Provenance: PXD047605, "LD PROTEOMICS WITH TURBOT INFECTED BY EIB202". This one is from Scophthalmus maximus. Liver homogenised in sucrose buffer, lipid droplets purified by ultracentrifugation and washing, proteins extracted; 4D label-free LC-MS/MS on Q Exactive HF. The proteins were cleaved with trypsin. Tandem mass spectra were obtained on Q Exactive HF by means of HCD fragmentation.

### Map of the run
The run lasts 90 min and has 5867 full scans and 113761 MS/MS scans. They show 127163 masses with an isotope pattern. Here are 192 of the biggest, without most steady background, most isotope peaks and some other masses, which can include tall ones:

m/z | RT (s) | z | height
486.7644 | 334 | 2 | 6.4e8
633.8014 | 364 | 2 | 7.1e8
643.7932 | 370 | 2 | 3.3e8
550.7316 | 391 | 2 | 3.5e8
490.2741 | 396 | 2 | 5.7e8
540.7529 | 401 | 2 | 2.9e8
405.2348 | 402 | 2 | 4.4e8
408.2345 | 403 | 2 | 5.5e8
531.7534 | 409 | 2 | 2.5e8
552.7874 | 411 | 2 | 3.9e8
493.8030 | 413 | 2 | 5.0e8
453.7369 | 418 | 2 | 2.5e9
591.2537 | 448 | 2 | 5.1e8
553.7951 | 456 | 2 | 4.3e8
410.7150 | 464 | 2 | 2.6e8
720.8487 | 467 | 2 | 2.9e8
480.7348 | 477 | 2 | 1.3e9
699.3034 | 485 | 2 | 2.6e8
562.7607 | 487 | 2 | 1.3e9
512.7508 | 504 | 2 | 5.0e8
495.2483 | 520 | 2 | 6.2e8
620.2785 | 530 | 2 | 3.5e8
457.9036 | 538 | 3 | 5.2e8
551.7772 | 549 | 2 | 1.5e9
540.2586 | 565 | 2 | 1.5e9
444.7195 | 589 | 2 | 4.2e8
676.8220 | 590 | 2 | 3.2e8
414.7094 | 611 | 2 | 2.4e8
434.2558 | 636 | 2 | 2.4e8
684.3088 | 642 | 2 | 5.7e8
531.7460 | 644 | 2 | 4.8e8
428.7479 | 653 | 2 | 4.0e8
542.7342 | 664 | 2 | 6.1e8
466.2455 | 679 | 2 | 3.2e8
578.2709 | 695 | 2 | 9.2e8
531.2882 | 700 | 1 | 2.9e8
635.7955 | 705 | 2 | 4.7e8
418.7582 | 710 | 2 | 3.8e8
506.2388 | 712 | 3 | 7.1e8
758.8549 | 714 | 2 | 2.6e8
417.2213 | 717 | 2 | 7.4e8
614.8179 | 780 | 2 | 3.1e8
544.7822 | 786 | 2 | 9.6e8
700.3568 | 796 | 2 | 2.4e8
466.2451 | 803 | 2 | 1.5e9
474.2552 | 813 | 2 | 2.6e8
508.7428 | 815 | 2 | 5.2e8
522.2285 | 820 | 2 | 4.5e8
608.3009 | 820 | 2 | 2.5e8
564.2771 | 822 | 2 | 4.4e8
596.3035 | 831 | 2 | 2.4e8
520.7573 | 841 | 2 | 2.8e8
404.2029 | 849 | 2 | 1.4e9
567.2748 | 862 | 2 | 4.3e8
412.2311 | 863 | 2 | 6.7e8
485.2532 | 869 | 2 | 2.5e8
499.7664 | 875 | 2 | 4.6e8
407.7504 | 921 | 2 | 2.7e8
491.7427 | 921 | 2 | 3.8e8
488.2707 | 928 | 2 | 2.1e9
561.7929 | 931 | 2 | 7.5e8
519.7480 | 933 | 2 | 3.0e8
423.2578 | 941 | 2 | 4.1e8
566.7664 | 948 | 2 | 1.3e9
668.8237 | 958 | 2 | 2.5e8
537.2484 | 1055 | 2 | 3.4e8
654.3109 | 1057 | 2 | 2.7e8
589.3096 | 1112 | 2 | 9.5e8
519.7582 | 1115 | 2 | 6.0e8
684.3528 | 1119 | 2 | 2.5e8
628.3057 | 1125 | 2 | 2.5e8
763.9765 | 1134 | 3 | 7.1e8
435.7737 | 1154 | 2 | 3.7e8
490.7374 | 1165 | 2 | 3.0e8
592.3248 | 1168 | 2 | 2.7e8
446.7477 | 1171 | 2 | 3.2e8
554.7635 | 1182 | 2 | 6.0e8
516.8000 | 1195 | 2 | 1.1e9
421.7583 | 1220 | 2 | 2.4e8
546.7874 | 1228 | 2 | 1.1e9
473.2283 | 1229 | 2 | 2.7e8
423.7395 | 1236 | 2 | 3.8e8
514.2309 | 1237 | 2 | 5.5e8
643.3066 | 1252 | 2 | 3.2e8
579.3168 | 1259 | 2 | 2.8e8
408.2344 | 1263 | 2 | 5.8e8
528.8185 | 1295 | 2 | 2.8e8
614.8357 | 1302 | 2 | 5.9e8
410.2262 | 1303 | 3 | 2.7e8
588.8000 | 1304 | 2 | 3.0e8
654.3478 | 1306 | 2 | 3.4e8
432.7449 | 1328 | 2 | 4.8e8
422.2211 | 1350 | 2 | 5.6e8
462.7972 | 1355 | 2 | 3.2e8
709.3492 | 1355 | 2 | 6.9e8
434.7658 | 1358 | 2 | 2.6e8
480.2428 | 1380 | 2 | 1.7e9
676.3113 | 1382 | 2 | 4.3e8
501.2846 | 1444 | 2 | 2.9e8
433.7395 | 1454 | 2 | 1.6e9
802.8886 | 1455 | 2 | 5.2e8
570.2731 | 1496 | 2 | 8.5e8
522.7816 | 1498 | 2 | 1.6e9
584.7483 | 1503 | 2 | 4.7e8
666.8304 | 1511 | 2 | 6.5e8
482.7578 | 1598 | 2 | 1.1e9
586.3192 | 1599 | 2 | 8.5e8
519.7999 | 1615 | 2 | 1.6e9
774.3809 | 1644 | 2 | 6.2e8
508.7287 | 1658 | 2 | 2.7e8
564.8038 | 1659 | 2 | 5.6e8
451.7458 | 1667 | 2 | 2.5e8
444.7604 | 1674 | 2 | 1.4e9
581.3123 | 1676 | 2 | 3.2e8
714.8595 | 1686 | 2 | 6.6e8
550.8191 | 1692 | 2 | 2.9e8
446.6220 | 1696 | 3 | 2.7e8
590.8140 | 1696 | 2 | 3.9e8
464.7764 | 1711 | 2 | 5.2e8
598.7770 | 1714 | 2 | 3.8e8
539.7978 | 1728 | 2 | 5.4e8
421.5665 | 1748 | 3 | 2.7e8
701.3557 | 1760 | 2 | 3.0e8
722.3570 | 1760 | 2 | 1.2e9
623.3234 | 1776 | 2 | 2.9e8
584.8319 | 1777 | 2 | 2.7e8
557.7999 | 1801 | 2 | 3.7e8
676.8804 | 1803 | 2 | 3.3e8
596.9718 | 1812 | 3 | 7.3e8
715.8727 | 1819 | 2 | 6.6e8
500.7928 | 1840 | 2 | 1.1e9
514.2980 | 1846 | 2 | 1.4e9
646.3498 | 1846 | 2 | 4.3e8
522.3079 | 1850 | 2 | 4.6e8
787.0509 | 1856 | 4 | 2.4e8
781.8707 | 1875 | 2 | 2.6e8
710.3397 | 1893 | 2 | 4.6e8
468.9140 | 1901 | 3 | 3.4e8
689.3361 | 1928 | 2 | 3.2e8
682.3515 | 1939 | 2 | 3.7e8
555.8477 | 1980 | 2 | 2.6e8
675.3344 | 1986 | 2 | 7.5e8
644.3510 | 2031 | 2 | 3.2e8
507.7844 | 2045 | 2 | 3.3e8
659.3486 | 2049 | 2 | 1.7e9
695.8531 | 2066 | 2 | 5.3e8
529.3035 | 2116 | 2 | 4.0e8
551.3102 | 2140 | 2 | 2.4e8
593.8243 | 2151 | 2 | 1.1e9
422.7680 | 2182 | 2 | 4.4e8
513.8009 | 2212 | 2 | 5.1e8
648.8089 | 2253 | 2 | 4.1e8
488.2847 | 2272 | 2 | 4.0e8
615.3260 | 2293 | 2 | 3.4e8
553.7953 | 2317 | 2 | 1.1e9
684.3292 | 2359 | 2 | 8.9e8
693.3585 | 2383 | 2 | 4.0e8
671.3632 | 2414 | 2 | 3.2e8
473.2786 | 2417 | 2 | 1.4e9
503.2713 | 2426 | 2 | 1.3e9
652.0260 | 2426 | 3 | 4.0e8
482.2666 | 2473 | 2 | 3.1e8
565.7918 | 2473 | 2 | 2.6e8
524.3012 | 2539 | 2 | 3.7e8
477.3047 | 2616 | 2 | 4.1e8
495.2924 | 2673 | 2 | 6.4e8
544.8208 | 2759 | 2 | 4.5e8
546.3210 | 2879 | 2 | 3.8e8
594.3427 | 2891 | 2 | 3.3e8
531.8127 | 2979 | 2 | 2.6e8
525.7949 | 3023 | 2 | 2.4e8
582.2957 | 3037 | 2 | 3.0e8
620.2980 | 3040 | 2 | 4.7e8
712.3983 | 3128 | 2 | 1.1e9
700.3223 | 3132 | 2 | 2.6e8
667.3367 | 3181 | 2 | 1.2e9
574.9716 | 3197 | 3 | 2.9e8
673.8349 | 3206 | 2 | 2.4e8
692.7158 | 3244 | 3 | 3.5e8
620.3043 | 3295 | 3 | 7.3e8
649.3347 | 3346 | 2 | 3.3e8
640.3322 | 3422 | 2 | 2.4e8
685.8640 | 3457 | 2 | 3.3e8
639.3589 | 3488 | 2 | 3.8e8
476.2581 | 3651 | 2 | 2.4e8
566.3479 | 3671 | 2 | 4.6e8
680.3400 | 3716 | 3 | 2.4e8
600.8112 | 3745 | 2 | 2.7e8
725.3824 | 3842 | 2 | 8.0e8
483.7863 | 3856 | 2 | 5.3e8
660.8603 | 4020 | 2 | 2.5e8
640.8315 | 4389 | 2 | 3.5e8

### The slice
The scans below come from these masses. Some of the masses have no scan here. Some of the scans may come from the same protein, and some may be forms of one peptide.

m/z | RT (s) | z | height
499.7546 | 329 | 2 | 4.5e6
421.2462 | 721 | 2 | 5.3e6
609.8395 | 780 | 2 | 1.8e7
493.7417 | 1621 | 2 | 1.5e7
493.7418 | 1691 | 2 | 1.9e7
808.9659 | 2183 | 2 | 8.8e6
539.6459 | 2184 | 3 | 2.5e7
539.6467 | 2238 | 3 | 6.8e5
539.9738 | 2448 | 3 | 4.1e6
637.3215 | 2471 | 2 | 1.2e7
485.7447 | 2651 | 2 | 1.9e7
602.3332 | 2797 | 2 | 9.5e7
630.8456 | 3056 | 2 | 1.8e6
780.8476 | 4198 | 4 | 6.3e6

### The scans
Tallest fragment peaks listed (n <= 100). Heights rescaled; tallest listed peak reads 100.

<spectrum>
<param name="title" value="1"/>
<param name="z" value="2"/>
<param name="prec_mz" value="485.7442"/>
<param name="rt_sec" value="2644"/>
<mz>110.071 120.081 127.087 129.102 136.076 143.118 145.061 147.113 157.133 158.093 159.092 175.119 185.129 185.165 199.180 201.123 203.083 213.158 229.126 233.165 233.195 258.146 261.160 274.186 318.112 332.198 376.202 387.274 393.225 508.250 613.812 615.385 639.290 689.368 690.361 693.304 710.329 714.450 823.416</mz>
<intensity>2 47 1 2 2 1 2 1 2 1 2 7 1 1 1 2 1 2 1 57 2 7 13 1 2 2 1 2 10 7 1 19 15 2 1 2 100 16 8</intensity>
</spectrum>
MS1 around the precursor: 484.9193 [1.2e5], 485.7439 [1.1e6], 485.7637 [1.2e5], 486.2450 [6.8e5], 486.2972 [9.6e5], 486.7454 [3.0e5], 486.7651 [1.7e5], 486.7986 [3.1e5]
Assigned peaks:
m/z 175.12: y1 +R
m/z 393.23: y3 +FA
m/z 508.25: y4 +D
m/z 639.29: y5 +M
m/z 710.33: y6 +A
m/z 823.42: y7 +I
m/z 261.16: b2 +FI
m/z 332.20: b3 +A
m/z 158.09: y1-17
m/z 229.13: y2-17
m/z 376.20: y3-17
m/z 693.30: y6-17
m/z 233.17: a2
m/z 157.13: internal IA-28
m/z 185.13: internal IA
m/z 203.08: internal AM
m/z 318.11: internal AMD
m/z 120.08: immonium F
ID: FIAMDFAR
Reliability: almost certain
Probable second peptide in the scan: SGLVEVLVR [z=2] - b2 145.06, b3 258.15, y2 274.19, y3 387.27, y5 615.39, y6 714.45

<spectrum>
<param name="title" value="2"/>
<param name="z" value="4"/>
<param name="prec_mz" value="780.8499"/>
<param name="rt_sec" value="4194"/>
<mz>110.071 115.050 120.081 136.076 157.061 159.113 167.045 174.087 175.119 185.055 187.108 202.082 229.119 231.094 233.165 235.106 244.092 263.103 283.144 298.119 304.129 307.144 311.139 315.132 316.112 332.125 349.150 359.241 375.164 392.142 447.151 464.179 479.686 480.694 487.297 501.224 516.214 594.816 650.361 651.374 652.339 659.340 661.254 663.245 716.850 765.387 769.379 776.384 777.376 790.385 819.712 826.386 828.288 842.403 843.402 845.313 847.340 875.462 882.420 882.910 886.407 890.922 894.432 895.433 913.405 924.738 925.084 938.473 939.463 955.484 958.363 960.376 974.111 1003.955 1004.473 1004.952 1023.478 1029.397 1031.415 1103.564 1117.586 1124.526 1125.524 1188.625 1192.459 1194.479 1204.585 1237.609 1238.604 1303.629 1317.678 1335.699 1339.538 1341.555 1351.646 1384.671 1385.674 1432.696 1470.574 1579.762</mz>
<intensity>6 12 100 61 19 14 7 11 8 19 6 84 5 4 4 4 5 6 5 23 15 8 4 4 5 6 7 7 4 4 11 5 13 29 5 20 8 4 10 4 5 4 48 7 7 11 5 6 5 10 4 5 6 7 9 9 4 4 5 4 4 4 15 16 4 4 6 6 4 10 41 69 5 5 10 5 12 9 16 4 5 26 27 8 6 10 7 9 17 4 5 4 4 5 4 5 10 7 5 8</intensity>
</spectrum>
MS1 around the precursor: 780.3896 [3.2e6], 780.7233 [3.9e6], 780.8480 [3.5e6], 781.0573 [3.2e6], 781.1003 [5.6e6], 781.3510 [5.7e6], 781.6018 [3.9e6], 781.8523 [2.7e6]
Assigned peaks: no ion series assigned
ID: no reliable match
Several fragments fit a peptide of similar m/z: SVNEALNNLFITEEDYQALR [z=3] - y1 175.12, b2 187.11, y3 359.24, y4 487.30, y5 650.36, y6 765.39, b8 842.40, y7 894.43, b9 955.48, y8 1023.48, y9 1124.53, y10 1237.61, y11 1384.67

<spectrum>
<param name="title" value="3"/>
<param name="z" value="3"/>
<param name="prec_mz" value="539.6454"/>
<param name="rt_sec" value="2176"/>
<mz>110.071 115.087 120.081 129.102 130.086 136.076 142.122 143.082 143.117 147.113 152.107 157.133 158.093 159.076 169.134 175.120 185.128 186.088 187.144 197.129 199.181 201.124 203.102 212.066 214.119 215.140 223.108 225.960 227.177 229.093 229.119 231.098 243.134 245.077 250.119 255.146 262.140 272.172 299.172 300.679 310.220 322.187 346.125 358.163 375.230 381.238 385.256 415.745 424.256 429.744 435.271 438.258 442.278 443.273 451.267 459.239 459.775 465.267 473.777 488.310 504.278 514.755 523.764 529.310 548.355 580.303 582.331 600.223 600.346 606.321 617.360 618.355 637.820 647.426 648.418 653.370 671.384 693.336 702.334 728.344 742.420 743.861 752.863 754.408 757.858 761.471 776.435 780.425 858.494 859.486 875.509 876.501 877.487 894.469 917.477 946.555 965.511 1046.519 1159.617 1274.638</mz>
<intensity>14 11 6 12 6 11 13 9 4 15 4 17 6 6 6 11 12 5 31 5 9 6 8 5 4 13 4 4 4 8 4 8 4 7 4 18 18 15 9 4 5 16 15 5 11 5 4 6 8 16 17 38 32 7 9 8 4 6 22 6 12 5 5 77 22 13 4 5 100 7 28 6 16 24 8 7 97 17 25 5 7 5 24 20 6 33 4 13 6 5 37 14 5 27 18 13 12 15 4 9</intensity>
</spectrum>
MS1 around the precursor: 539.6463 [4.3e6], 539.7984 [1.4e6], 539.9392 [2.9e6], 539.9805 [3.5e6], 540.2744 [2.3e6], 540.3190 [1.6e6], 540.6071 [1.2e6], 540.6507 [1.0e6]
Assigned peaks:
m/z 175.12: y1 +R
m/z 272.17: y2 +P
m/z 385.26: y3 +L
m/z 442.28: y4 +G
m/z 529.31: y5 +S
m/z 600.35: y6 +A
m/z 300.68: y6^2
m/z 671.38: y7 +A
m/z 742.42: y8 +A
m/z 185.13: b2 +AL
m/z 322.19: b3 +H
m/z 435.27: b4 +I
m/z 548.36: b5 +L
m/z 647.43: b6 +V
m/z 761.47: b7 +N
m/z 381.24: b7^2
m/z 875.51: b8 +N
m/z 438.26: b8^2
m/z 946.56: b9 +A
m/z 473.78: b9^2
m/z 158.09: y1-17
m/z 255.15: y2-17
m/z 582.33: y6-18
m/z 653.37: y7-18
m/z 429.74: b8-17^2
m/z 465.27: b9-17^2
m/z 157.13: a2
m/z 115.09: internal AA-28
m/z 143.08: internal AA
m/z 159.08: internal AS
m/z 186.09: internal NA
m/z 199.18: internal IL-28
m/z 214.12: internal VN
m/z 227.18: internal IL
m/z 229.09: internal NN
m/z 110.07: immonium H
ID: ALHILVNNAAASGLPR
Reliability: almost certain
Probable second peptide in the scan: LTEDLEYHELLDK [z=3] - y1 147.11, b2 215.14, y2 262.14, y4 488.31, y6 754.41, y7 917.48, y8 1046.52

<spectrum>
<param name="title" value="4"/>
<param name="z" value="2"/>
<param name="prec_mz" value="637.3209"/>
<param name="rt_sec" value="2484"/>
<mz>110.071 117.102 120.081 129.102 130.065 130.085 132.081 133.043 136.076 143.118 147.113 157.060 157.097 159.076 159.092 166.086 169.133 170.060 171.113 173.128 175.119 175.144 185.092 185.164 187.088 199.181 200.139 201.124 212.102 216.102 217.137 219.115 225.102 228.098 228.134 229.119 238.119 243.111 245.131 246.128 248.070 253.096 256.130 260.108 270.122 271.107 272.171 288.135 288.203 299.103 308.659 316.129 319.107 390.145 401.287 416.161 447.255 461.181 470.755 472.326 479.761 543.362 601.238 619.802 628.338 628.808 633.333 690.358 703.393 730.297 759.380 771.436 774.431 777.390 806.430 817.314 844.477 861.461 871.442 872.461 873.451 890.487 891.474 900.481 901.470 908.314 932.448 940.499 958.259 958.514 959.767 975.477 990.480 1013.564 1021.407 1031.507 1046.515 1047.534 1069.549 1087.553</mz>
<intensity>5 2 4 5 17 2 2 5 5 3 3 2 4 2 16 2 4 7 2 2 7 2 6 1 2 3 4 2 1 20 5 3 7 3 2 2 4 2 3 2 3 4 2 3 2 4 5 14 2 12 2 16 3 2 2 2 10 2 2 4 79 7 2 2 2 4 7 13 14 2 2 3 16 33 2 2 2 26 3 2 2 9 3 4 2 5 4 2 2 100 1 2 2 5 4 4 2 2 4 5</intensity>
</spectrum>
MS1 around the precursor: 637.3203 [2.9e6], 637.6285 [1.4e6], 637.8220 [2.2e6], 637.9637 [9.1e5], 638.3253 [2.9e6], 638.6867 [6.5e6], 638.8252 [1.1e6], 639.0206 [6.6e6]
Assigned peaks:
m/z 175.12: y1 +R
m/z 288.20: y2 +L
m/z 401.29: y3 +L
m/z 472.33: y4 +A
m/z 543.36: y5 +A
m/z 703.39: y6 +C[+57.0215]
m/z 774.43: y7 +A
m/z 861.46: y8 +S
m/z 958.51: y9 +P
m/z 479.76: y9^2
m/z 1087.55: y10 +E
m/z 316.13: b2 +WE
m/z 940.50: y9-18
m/z 470.76: y9-18^2
m/z 1069.55: y10-18
m/z 288.14: a2
m/z 628.81: precursor-17^2
m/z 157.10: internal PS-28
m/z 159.08: internal SA
m/z 185.09: internal PS
m/z 238.12: internal PSA-18
m/z 256.13: internal PSA
m/z 319.11: internal SAC[+57.0215]
m/z 390.15: internal SAC[+57.0215]A
m/z 416.16: internal PSAC[+57.0215]
m/z 133.04: immonium C(cam)
m/z 159.09: immonium W
ID: WEPSAC[+57.0215]AALLR
Reliability: almost certain

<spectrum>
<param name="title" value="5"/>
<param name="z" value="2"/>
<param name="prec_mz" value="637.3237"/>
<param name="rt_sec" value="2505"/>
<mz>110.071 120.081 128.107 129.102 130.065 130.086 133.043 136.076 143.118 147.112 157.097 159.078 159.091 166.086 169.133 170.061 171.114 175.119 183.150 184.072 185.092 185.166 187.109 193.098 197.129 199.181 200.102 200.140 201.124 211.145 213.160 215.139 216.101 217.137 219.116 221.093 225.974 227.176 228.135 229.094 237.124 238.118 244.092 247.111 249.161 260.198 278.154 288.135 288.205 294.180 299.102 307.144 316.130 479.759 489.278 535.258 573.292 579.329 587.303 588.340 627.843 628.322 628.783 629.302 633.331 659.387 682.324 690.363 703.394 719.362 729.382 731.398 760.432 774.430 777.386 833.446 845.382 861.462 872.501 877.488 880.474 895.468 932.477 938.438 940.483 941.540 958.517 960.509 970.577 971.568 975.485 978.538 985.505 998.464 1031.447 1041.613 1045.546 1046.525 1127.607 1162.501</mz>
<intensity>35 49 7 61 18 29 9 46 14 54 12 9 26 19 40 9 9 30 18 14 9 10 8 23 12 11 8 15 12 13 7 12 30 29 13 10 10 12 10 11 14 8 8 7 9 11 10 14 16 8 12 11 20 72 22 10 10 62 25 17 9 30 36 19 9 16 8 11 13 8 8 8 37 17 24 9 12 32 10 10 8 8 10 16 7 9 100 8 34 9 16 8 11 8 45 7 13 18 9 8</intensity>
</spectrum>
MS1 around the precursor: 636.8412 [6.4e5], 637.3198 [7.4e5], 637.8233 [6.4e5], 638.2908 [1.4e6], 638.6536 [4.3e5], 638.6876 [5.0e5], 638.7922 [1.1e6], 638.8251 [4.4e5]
The same precursor as scan 4 and at about the same time. Shared peaks include scan 4's b2, y1, y2, y6, y7, y8, y9 and y9^2.
Assigned peaks:
m/z 175.12: y1 +R
m/z 288.21: y2 +L
m/z 703.39: y6
m/z 774.43: y7 +A
m/z 861.46: y8 +S
m/z 958.52: y9 +P
m/z 479.76: y9^2
m/z 316.13: b2 +WE
m/z 288.14: a2
m/z 628.32: precursor-18^2
m/z 133.04: immonium C(cam)
m/z 159.09: immonium W
ID: WEPSAC[+57.0215]AALLR
Reliability: almost certain

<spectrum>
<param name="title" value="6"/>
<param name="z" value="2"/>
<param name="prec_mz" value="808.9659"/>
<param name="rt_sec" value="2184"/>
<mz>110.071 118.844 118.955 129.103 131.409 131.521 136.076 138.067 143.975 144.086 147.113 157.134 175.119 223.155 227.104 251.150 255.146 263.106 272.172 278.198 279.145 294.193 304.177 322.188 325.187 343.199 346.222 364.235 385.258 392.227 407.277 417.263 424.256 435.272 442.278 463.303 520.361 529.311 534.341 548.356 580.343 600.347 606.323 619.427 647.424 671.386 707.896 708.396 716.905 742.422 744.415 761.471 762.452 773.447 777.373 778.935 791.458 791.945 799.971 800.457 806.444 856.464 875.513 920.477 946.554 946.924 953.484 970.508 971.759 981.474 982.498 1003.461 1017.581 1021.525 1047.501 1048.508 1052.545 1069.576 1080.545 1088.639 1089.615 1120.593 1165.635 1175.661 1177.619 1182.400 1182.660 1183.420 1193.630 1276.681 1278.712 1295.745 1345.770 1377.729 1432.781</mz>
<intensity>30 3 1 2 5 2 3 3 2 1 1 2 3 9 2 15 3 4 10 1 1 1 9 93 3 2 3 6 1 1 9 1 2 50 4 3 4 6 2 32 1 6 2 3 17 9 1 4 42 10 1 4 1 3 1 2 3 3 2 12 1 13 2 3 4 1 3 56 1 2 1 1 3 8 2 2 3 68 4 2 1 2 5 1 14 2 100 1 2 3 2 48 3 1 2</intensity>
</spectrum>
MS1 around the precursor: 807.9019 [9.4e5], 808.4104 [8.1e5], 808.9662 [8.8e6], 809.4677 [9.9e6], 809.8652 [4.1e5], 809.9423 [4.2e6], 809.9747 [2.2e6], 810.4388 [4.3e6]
The same neutral mass as scan 3, in a different charge state and at about the same time. The peaks in common include scan 3's y1, y2, y3, y4, y5, y6, y7 and y8.
Assigned peaks:
m/z 175.12: y1 +R
m/z 272.17: y2 +P
m/z 385.26: y3 +L
m/z 442.28: y4 +G
m/z 529.31: y5 +S
m/z 600.35: y6 +A
m/z 671.39: y7 +A
m/z 742.42: y8 +A
m/z 856.46: y9 +N
m/z 970.51: y10 +N
m/z 1069.58: y11 +V
m/z 1182.66: y12 +L
m/z 1295.75: y13 +I
m/z 716.91: y14^2 +H
m/z 773.45: y15^2 +L
m/z 322.19: b3 +ALH
m/z 435.27: b4 +I
m/z 548.36: b5 +L
m/z 647.42: b6 +V
m/z 761.47: b7 +N
m/z 875.51: b8 +N
m/z 946.55: b9 +A
m/z 1017.58: b10 +A
m/z 1175.66: b12 +AS
m/z 1345.77: b14 +GL
m/z 255.15: y2-17
m/z 953.48: y10-17
m/z 1052.55: y11-17
m/z 1165.64: y12-17
m/z 1278.71: y13-17
m/z 707.90: y14-18^2
m/z 708.40: y14-17^2
m/z 304.18: b3-18
m/z 417.26: b4-18
m/z 157.13: a2
m/z 294.19: a3
m/z 407.28: a4
m/z 520.36: a5
m/z 619.43: a6
m/z 800.46: precursor-17^2
m/z 223.16: internal LH-28
m/z 251.15: internal LH
m/z 364.24: internal LHI
m/z 463.30: internal HILV
m/z 110.07: immonium H
ID: ALHILVNNAAASGLPR
Reliability: almost certain
Probable second peptide in the scan: GALTVGVTNTVGSSISR [z=2] - b4 343.20, y6 606.32, y9 920.48, y10 1021.53, y11 1120.59, y12 1177.62, y13 1276.68, y14 1377.73

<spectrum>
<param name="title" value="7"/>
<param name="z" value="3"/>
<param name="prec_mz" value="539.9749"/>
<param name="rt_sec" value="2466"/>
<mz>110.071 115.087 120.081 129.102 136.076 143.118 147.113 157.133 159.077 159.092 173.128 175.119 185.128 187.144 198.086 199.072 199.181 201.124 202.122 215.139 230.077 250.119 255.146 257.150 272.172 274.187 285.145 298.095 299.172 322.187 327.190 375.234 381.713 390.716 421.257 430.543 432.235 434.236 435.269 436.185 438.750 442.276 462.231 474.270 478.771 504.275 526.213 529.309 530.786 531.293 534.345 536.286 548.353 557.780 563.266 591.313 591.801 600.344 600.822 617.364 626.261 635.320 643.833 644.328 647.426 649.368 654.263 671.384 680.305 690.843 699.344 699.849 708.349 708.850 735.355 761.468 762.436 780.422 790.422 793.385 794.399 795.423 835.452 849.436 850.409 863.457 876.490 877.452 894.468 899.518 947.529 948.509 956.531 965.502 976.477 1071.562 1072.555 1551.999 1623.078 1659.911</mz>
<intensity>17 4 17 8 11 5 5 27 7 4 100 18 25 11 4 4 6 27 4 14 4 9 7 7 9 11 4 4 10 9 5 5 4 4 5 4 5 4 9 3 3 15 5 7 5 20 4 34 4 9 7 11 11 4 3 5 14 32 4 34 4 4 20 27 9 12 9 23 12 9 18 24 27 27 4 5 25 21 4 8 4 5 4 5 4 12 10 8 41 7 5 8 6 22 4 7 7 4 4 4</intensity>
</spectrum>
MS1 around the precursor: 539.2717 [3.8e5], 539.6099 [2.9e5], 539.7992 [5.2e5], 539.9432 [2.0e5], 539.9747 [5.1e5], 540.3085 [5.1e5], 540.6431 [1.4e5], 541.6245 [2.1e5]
Compared with scan 6, this peptide measures about 0.99 Da heavier. Shared peaks include that scan's b6, b7, y1, y2, y4, y5, y6 and y7. Shifted by that mass: scan 6's b8 to 876.49, b9 to 947.53.
Assigned peaks:
m/z 175.12: y1 +R
m/z 272.17: y2 +P
m/z 442.28: y4 +GL
m/z 529.31: y5 +S
m/z 600.34: y6 +A
m/z 671.38: y7 +A
m/z 185.13: b2 +AL
m/z 322.19: b3 +H
m/z 435.27: b4 +I
m/z 548.35: b5 +L
m/z 647.43: b6 +V
m/z 761.47: b7 +N
m/z 876.49: b8 +N[+0.9840]
m/z 438.75: b8^2
m/z 947.53: b9 +A
m/z 474.27: b9^2
m/z 255.15: y2-17
m/z 327.19: y7-18^2
m/z 157.13: a2
m/z 110.07: immonium H
ID: ALHILVNN[+0.9840]AAASGLPR
Reliability: more likely than not
Lower-ranked matches: ALHILVN[+0.9840]NAAASGLPR (less likely)
The site of the modification is ambiguous.

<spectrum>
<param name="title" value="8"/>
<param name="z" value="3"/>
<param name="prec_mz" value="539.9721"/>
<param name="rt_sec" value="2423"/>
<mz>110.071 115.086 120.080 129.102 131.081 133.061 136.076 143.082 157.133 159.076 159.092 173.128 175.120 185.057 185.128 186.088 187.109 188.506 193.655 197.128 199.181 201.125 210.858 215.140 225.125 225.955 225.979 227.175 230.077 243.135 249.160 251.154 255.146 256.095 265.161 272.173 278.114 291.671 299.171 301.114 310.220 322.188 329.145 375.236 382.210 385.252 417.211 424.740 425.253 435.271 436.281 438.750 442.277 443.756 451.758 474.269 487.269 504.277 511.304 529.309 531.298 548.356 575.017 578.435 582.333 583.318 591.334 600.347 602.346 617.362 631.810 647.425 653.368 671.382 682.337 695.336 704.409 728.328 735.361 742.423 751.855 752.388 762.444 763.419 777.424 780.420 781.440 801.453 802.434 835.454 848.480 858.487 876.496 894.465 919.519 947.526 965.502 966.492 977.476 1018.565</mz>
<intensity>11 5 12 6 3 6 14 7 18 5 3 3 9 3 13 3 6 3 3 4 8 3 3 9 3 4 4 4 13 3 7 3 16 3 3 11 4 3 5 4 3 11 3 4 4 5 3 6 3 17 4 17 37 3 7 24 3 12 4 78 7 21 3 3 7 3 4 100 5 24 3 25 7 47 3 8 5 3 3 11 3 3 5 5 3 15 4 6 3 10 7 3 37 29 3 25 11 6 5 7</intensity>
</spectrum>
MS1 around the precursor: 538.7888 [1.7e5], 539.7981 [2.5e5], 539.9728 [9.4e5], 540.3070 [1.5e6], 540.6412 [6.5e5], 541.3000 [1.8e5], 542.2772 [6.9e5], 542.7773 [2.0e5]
Relative to scan 6, the neutral mass is about 0.98 Da heavier. The peaks in common include scan 6's y1, y2, y3, y4, y5, y6, y7 and y8. Shifted by that mass: scan 6's b7 to 762.44, b8 to 876.50, b9 to 947.53, b10 to 1018.57.
Assigned peaks:
m/z 175.12: y1 +R
m/z 272.17: y2 +P
m/z 385.25: y3 +L
m/z 442.28: y4 +G
m/z 529.31: y5 +S
m/z 265.16: y5^2
m/z 600.35: y6 +A
m/z 671.38: y7 +A
m/z 742.42: y8 +A
m/z 185.13: b2 +AL
m/z 322.19: b3 +H
m/z 435.27: b4 +I
m/z 548.36: b5 +L
m/z 647.43: b6 +V
m/z 762.44: b7 +N[+0.9840]
m/z 876.50: b8 +N
m/z 438.75: b8^2
m/z 947.53: b9 +A
m/z 474.27: b9^2
m/z 1018.57: b10 +A
m/z 255.15: y2-17
m/z 425.25: y4-17
m/z 511.30: y5-18
m/z 582.33: y6-18
m/z 583.32: y6-17
m/z 291.67: y6-18^2
m/z 653.37: y7-18
m/z 858.49: b8-18
m/z 157.13: a2
m/z 115.09: internal AA-28
m/z 131.08: internal AS-28
m/z 143.08: internal AA
m/z 159.08: internal AS
m/z 186.09: internal NA
m/z 199.18: internal IL-28
m/z 227.18: internal IL
m/z 230.08: internal N[+0.9840]N
m/z 301.11: internal N[+0.9840]NA
m/z 329.15: internal VN[+0.9840]N
m/z 110.07: immonium H
ID: ALHILVN[+0.9840]NAAASGLPR
Reliability: highly likely
Lower-ranked matches: ALHILVNN[+0.9840]AAASGLPR (less likely)
The site of the modification is ambiguous.

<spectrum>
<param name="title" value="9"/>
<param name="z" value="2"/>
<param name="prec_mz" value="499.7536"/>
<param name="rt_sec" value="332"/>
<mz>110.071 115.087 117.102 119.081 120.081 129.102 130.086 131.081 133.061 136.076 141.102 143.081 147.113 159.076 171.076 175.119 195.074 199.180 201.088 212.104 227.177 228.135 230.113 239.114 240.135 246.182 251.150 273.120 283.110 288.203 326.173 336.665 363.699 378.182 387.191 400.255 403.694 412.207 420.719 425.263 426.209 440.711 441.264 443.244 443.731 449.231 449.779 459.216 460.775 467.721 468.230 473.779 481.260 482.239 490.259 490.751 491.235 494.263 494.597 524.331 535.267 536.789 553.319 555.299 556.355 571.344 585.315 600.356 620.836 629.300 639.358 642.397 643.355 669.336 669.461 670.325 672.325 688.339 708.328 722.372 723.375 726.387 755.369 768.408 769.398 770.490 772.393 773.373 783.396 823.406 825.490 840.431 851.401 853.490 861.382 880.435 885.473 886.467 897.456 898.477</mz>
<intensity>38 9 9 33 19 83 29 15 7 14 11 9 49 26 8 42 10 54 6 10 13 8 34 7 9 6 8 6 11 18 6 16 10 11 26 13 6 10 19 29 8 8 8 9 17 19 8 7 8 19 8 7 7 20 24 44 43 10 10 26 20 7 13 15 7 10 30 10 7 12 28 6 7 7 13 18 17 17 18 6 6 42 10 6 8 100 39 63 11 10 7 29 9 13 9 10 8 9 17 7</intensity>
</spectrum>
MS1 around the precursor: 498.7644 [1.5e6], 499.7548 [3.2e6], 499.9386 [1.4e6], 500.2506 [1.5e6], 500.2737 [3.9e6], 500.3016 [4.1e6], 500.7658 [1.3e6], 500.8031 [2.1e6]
Assigned peaks:
m/z 175.12: y1 +R
m/z 288.20: y2 +L
m/z 425.26: y3 +H
m/z 524.33: y4 +V
m/z 639.36: y5 +D
m/z 726.39: y6 +S
m/z 363.70: y6^2
m/z 840.43: y7 +N
m/z 420.72: y7^2
m/z 897.46: y8 +G
m/z 449.23: y8^2
m/z 159.08: b2 +TG
m/z 273.12: b3 +N
m/z 823.41: y7-17
m/z 412.21: y7-17^2
m/z 880.44: y8-17
m/z 403.69: b8-18^2
m/z 131.08: a2
m/z 490.75: precursor-18^2
m/z 110.07: immonium H
ID: TGNSDVHLR
Reliability: almost certain

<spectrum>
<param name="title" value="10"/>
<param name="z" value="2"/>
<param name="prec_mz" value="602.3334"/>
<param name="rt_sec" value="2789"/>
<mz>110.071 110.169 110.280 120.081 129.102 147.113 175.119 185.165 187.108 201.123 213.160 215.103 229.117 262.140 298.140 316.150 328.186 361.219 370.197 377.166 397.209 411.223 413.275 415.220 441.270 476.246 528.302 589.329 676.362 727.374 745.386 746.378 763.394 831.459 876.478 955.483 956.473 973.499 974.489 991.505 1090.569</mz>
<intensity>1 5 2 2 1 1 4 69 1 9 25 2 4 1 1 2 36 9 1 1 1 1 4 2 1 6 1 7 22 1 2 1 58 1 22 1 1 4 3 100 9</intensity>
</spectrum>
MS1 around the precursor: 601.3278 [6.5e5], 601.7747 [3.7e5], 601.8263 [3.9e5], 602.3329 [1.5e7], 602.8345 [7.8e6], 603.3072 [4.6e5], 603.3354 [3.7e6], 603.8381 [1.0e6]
Assigned peaks:
m/z 175.12: y1 +R
m/z 361.22: y3 +SV
m/z 476.25: y4 +D
m/z 589.33: y5 +L
m/z 676.36: y6 +S
m/z 763.39: y7 +S
m/z 876.48: y8 +L
m/z 991.51: y9 +D
m/z 1090.57: y10 +V
m/z 213.16: b2 +LV
m/z 328.19: b3 +D
m/z 441.27: b4 +L
m/z 528.30: b5 +S
m/z 745.39: y7-18
m/z 973.50: y9-18
m/z 185.17: a2
m/z 413.28: a4
m/z 187.11: internal SV
m/z 201.12: internal LS
m/z 215.10: internal VD
m/z 229.12: internal DL
m/z 298.14: internal DLS-18
m/z 316.15: internal DLS
m/z 415.22: internal VDLS
ID: LVDLSSLDSVR
Reliability: almost certain

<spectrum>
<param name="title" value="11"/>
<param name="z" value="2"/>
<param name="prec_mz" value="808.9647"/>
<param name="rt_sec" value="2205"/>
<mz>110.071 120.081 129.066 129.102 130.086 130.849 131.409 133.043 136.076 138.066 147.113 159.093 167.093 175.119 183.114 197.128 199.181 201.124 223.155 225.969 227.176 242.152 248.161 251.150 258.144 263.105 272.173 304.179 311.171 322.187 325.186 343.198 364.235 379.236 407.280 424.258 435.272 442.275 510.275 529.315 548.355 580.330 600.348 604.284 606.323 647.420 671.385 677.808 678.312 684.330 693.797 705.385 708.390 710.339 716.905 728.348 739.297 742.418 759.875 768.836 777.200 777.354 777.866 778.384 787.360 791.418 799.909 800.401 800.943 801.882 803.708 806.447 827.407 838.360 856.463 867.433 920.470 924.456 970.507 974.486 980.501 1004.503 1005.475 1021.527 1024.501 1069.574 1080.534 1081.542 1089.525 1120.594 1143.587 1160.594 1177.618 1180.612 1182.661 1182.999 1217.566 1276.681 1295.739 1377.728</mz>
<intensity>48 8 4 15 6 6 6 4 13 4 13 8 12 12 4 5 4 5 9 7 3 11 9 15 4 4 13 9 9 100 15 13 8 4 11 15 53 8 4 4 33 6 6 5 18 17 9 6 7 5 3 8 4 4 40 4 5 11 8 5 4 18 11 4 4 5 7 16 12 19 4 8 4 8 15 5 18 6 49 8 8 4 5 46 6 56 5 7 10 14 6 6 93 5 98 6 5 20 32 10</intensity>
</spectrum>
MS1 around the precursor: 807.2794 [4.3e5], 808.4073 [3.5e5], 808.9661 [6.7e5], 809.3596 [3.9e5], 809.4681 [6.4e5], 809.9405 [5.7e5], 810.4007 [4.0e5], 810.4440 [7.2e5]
Same neutral mass as scan 3, at another charge and at about the same time. Shared peaks include that scan's b6, y1, y2, y4, y5, y6, y7 and y8.
Assigned peaks:
m/z 175.12: y1 +R
m/z 272.17: y2 +P
m/z 442.28: y4 +GL
m/z 529.32: y5 +S
m/z 600.35: y6 +A
m/z 671.39: y7 +A
m/z 742.42: y8 +A
m/z 856.46: y9 +N
m/z 970.51: y10 +N
m/z 1069.57: y11 +V
m/z 1182.66: y12 +L
m/z 1295.74: y13 +I
m/z 716.91: y14^2 +H
m/z 322.19: b3 +ALH
m/z 435.27: b4 +I
m/z 548.36: b5 +L
m/z 647.42: b6 +V
m/z 708.39: y14-17^2
m/z 304.18: b3-18
m/z 407.28: a4
m/z 199.18: internal IL-28
m/z 223.16: internal LH-28
m/z 227.18: internal IL
m/z 251.15: internal LH
m/z 258.14: internal SGL
m/z 364.24: internal LHI
m/z 110.07: immonium H
ID: ALHILVNNAAASGLPR
Reliability: almost certain
Probable second peptide in the scan: GALTVGVTNTVGSSISR [z=2] - b2 129.07, b3 242.15, b4 343.20, y6 606.32, y7 705.39, y10 1021.53, y11 1120.59, y12 1177.62, y13 1276.68, y14 1377.73

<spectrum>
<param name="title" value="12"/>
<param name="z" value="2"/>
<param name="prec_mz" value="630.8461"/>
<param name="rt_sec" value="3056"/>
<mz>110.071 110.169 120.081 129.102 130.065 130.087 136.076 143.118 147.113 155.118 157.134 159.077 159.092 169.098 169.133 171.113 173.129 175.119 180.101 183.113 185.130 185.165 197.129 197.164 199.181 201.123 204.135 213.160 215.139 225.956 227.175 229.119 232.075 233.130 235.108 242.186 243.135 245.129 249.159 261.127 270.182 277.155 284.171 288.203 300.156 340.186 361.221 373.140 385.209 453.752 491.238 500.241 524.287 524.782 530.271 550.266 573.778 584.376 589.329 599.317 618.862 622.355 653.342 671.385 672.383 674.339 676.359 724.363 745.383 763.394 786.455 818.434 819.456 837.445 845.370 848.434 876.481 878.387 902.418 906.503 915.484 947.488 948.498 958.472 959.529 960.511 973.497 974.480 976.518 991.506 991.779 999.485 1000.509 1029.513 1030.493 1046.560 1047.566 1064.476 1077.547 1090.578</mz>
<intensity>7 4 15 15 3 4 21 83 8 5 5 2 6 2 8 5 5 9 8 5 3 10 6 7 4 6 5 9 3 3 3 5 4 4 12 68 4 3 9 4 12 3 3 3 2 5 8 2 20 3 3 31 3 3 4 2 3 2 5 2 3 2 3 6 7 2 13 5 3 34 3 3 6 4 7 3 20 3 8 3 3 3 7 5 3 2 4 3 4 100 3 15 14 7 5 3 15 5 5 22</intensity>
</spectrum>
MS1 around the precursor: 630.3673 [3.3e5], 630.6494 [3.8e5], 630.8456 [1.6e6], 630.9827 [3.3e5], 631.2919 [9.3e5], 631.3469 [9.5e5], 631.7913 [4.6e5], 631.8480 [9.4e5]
Relative to scan 10, the neutral mass is about 57.03 Da heavier. The peaks in common include that scan's y1, y3, y5, y6, y7, y8, y9 and y10. Moved by the same mass: scan 10's b2 to 270.18, b3 to 385.21.
Assigned peaks:
m/z 175.12: y1 +R
m/z 361.22: y3 +SV
m/z 589.33: y5 +LD
m/z 676.36: y6 +S
m/z 763.39: y7 +S
m/z 876.48: y8 +L
m/z 991.51: y9 +D
m/z 1090.58: y10 +V
m/z 171.11: b1 +[+57.0215]-L
m/z 270.18: b2 +V
m/z 385.21: b3 +D
m/z 745.38: y7-18
m/z 973.50: y9-18
m/z 974.48: y9-17
m/z 143.12: a1
m/z 242.19: a2
m/z 173.13: internal LS-28
m/z 183.11: internal LS-18
m/z 201.12: internal LS
m/z 229.12: internal DL
ID: [+57.0215]-LVDLSSLDSVR
Reliability: more likely than not

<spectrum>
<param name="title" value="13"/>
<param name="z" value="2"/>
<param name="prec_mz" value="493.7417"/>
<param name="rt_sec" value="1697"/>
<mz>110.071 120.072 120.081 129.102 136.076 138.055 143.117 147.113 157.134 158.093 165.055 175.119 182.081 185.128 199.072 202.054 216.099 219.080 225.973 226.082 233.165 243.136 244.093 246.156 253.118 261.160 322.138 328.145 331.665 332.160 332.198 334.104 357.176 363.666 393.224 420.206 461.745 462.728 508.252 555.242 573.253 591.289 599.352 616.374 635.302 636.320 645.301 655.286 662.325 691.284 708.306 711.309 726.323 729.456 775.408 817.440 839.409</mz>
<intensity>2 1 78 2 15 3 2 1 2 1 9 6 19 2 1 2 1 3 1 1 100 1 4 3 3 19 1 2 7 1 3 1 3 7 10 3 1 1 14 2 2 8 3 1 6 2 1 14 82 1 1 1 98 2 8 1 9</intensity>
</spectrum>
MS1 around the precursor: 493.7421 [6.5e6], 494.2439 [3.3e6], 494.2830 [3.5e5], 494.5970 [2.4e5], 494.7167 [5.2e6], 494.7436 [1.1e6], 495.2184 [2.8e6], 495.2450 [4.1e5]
Against scan 1, the neutral mass is about 16.00 Da heavier. Recurring here: that scan's b2, b3, y1, y3 and y4. Shifted by that mass: that scan's y5 to 655.29, y6 to 726.32, y7 to 839.41.
Assigned peaks:
m/z 175.12: y1 +R
m/z 246.16: y2 +A
m/z 393.22: y3 +F
m/z 508.25: y4 +D
m/z 655.29: y5 +M[+15.9949]
m/z 328.15: y5^2
m/z 726.32: y6 +A
m/z 363.67: y6^2
m/z 839.41: y7 +I
m/z 420.21: y7^2
m/z 261.16: b2 +FI
m/z 332.20: b3 +A
m/z 158.09: y1-17
m/z 591.29: y5-64
m/z 662.33: y6-64
m/z 708.31: y6-18
m/z 331.67: y6-64^2
m/z 775.41: y7-64
m/z 233.17: a2
m/z 461.75: precursor-64^2
m/z 157.13: internal IA-28
m/z 185.13: internal IA
m/z 219.08: internal AM[+15.9949]
m/z 334.10: internal AM[+15.9949]D
m/z 120.08: immonium F
ID: FIAM[+15.9949]DFAR
Reliability: almost certain

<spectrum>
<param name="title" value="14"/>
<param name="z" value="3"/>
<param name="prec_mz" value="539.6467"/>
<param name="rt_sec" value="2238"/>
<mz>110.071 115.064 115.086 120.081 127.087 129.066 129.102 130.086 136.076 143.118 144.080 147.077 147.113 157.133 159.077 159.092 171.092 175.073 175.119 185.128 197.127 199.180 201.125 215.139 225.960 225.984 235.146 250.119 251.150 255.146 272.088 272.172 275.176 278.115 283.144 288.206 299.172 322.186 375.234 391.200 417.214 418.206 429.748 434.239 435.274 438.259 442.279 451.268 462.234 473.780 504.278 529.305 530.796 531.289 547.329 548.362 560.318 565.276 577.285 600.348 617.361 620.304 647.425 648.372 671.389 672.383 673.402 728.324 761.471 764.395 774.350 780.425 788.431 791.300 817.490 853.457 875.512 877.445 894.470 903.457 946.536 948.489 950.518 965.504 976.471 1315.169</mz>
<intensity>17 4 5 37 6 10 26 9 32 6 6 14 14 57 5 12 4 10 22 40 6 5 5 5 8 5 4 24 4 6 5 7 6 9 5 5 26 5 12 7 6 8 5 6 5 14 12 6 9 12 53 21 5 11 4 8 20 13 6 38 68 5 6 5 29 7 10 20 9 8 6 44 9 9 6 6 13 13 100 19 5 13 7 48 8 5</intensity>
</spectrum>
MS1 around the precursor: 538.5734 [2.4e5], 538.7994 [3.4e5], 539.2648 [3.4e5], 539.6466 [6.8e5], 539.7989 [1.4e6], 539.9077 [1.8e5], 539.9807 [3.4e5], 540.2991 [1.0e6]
The same neutral mass as scan 6, in a different charge state. Shared peaks include scan 6's b8, b9, y1, y2, y4, y5, y6 and y7.
Assigned peaks:
m/z 175.12: y1 +R
m/z 272.17: y2 +P
m/z 442.28: y4 +GL
m/z 529.31: y5 +S
m/z 600.35: y6 +A
m/z 671.39: y7 +A
m/z 648.37: y13^2
m/z 185.13: b2 +AL
m/z 322.19: b3 +H
m/z 435.27: b4 +I
m/z 548.36: b5 +L
m/z 647.43: b6 +V
m/z 761.47: b7 +N
m/z 875.51: b8 +N
m/z 438.26: b8^2
m/z 946.54: b9 +A
m/z 473.78: b9^2
m/z 255.15: y2-17
m/z 429.75: b8-17^2
m/z 157.13: a2
m/z 110.07: immonium H
ID: ALHILVNNAAASGLPR
Reliability: almost certain
Probable second peptide in the scan: LANYLETVR [z=2] - b3 299.17, y3 375.23, b4 462.23, y4 504.28, y5 617.36, y6 780.43, y7 894.47, y8 965.50

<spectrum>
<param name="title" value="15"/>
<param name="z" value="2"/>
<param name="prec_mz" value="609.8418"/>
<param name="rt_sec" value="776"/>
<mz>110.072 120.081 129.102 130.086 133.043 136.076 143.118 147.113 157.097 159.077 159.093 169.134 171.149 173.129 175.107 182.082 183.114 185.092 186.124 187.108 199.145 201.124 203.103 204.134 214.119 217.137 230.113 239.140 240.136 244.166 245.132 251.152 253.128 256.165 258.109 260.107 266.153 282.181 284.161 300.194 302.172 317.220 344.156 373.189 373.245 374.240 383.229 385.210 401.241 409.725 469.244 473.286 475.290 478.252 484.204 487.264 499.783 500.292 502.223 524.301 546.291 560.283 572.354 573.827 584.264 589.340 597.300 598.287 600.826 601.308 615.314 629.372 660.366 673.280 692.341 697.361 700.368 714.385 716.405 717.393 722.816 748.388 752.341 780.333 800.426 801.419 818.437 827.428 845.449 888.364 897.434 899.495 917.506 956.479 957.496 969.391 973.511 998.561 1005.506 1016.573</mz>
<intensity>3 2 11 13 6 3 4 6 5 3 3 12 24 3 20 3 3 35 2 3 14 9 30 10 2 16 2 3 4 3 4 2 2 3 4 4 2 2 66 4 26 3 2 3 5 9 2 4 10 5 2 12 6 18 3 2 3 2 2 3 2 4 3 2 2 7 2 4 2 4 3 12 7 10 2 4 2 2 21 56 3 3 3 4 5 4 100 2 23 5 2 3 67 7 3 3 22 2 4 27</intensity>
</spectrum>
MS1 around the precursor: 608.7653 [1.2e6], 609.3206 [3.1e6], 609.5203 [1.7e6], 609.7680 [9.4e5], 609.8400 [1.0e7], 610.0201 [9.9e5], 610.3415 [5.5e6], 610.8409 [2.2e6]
Assigned peaks:
m/z 147.11: y1 +K
m/z 204.13: y2 +G
m/z 317.22: y3 +I
m/z 374.24: y4 +G
m/z 475.29: y5 +T
m/z 660.37: y7 +AN
m/z 717.39: y8 +G
m/z 818.44: y9 +T
m/z 409.73: y9^2
m/z 917.51: y10 +V
m/z 1016.57: y11 +V
m/z 203.10: b2 +TT
m/z 302.17: b3 +V
m/z 401.24: b4 +V
m/z 129.10: y1-18
m/z 130.09: y1-17
m/z 186.12: y2-18
m/z 187.11: y2-17
m/z 300.19: y3-17
m/z 700.37: y8-17
m/z 800.43: y9-18
m/z 801.42: y9-17
m/z 899.50: y10-18
m/z 998.56: y11-18
m/z 499.78: y11-18^2
m/z 185.09: b2-18
m/z 284.16: b3-18
m/z 383.23: b4-18
m/z 827.43: b9-18
m/z 175.11: a2
m/z 373.25: a4
m/z 600.83: precursor-18^2
m/z 159.08: internal TG
m/z 171.15: internal VV-28
m/z 173.13: internal TV-28
m/z 183.11: internal TV-18
m/z 199.15: internal VV
m/z 201.12: internal TV
m/z 230.11: internal TGA
m/z 344.16: internal TGAN
ID: TTVVTGANTGIGK
Reliability: highly likely

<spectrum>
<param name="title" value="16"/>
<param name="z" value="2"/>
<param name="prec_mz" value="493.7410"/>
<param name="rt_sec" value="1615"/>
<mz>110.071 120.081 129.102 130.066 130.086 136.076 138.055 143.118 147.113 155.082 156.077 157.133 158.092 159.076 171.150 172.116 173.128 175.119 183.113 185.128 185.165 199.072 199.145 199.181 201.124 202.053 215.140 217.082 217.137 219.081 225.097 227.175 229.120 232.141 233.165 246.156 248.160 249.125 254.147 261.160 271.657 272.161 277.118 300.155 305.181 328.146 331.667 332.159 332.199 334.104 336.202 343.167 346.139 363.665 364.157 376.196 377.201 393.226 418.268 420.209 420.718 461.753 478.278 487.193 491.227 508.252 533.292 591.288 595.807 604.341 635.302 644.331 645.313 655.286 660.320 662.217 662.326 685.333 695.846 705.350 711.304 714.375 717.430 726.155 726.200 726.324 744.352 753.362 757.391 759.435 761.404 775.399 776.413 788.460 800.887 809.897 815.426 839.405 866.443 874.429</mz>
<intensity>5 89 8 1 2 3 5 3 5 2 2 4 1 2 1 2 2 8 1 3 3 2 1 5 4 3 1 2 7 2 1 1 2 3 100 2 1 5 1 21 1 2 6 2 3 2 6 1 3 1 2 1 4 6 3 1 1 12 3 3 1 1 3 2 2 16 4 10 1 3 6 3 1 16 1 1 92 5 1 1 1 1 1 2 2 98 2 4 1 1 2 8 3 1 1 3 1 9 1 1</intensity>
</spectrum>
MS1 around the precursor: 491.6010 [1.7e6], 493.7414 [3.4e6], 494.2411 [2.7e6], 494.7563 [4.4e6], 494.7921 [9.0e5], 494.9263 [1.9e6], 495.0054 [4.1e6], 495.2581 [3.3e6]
The same precursor as scan 13. Recurring here: that scan's y3, y4, y5, y5^2, y6, y6^2, y7 and y7^2.
Assigned peaks:
m/z 175.12: y1 +R
m/z 246.16: y2 +A
m/z 393.23: y3 +F
m/z 508.25: y4 +D
m/z 655.29: y5 +M[+15.9949]
m/z 328.15: y5^2
m/z 726.32: y6 +A
m/z 363.67: y6^2
m/z 839.41: y7 +I
m/z 420.21: y7^2
m/z 261.16: b2 +FI
m/z 332.20: b3 +A
m/z 158.09: y1-17
m/z 376.20: y3-17
m/z 491.23: y4-17
m/z 591.29: y5-64
m/z 662.33: y6-64
m/z 331.67: y6-64^2
m/z 233.17: a2
m/z 157.13: internal IA-28
m/z 185.13: internal IA
m/z 219.08: internal AM[+15.9949]
m/z 334.10: internal AM[+15.9949]D
m/z 120.08: immonium F
ID: FIAM[+15.9949]DFAR
Reliability: almost certain
Probable second peptide in the scan: VVHSFDMEDIGTK [z=3] - y1 147.11, b2 199.15, y2 248.16, y3 305.18, b3 336.20, y4 418.27, y5 533.29, b6 685.33

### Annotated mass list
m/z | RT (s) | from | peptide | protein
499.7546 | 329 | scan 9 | TGNSDVHLR | Retinol dehydrogenase 11 (All-trans/9-cis/11-cis) (A0A2U9BHH7)
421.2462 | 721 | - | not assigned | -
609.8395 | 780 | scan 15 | TTVVTGANTGIGK | Retinol dehydrogenase 11 (All-trans/9-cis/11-cis) (A0A2U9BHH7)
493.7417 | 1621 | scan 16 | FIAM[+15.9949]DFAR | Retinol dehydrogenase 11 (All-trans/9-cis/11-cis) (A0A2U9BHH7)
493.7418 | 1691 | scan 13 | FIAM[+15.9949]DFAR | Retinol dehydrogenase 11 (All-trans/9-cis/11-cis) (A0A2U9BHH7)
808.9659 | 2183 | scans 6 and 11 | ALHILVNNAAASGLPR | Retinol dehydrogenase 11 (All-trans/9-cis/11-cis) (A0A2U9BHH7)
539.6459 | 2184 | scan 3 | ALHILVNNAAASGLPR | Retinol dehydrogenase 11 (All-trans/9-cis/11-cis) (A0A2U9BHH7)
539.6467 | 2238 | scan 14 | ALHILVNNAAASGLPR | Retinol dehydrogenase 11 (All-trans/9-cis/11-cis) (A0A2U9BHH7)
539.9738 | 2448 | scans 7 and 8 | ALHILVN[+0.9840]NAAASGLPR (site uncertain) | Retinol dehydrogenase 11 (All-trans/9-cis/11-cis) (A0A2U9BHH7)
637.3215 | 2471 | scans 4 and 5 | WEPSAC[+57.0215]AALLR | Retinol dehydrogenase 11 (All-trans/9-cis/11-cis) (A0A2U9BHH7)
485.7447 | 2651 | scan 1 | FIAMDFAR | Retinol dehydrogenase 11 (All-trans/9-cis/11-cis) (A0A2U9BHH7)
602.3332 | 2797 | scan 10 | LVDLSSLDSVR | Retinol dehydrogenase 11 (All-trans/9-cis/11-cis) (A0A2U9BHH7)
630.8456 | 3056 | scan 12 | [+57.0215]-LVDLSSLDSVR (uncertain) | Retinol dehydrogenase 11 (All-trans/9-cis/11-cis) (A0A2U9BHH7), if the peptide is right
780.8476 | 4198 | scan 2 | not assigned | -

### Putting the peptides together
- Scans 1, 3, 4, 5, 6, 7, 8, 9, 10, 11, 13, 14, 15 and 16: 6 peptides of Retinol dehydrogenase 11 (All-trans/9-cis/11-cis) (SMAX5B_014038, A0A2U9BHH7). These scans cover residues 31-41, 44-64, 90-109 and 121-136 of its 321 residues. Scan 12 may belong here too.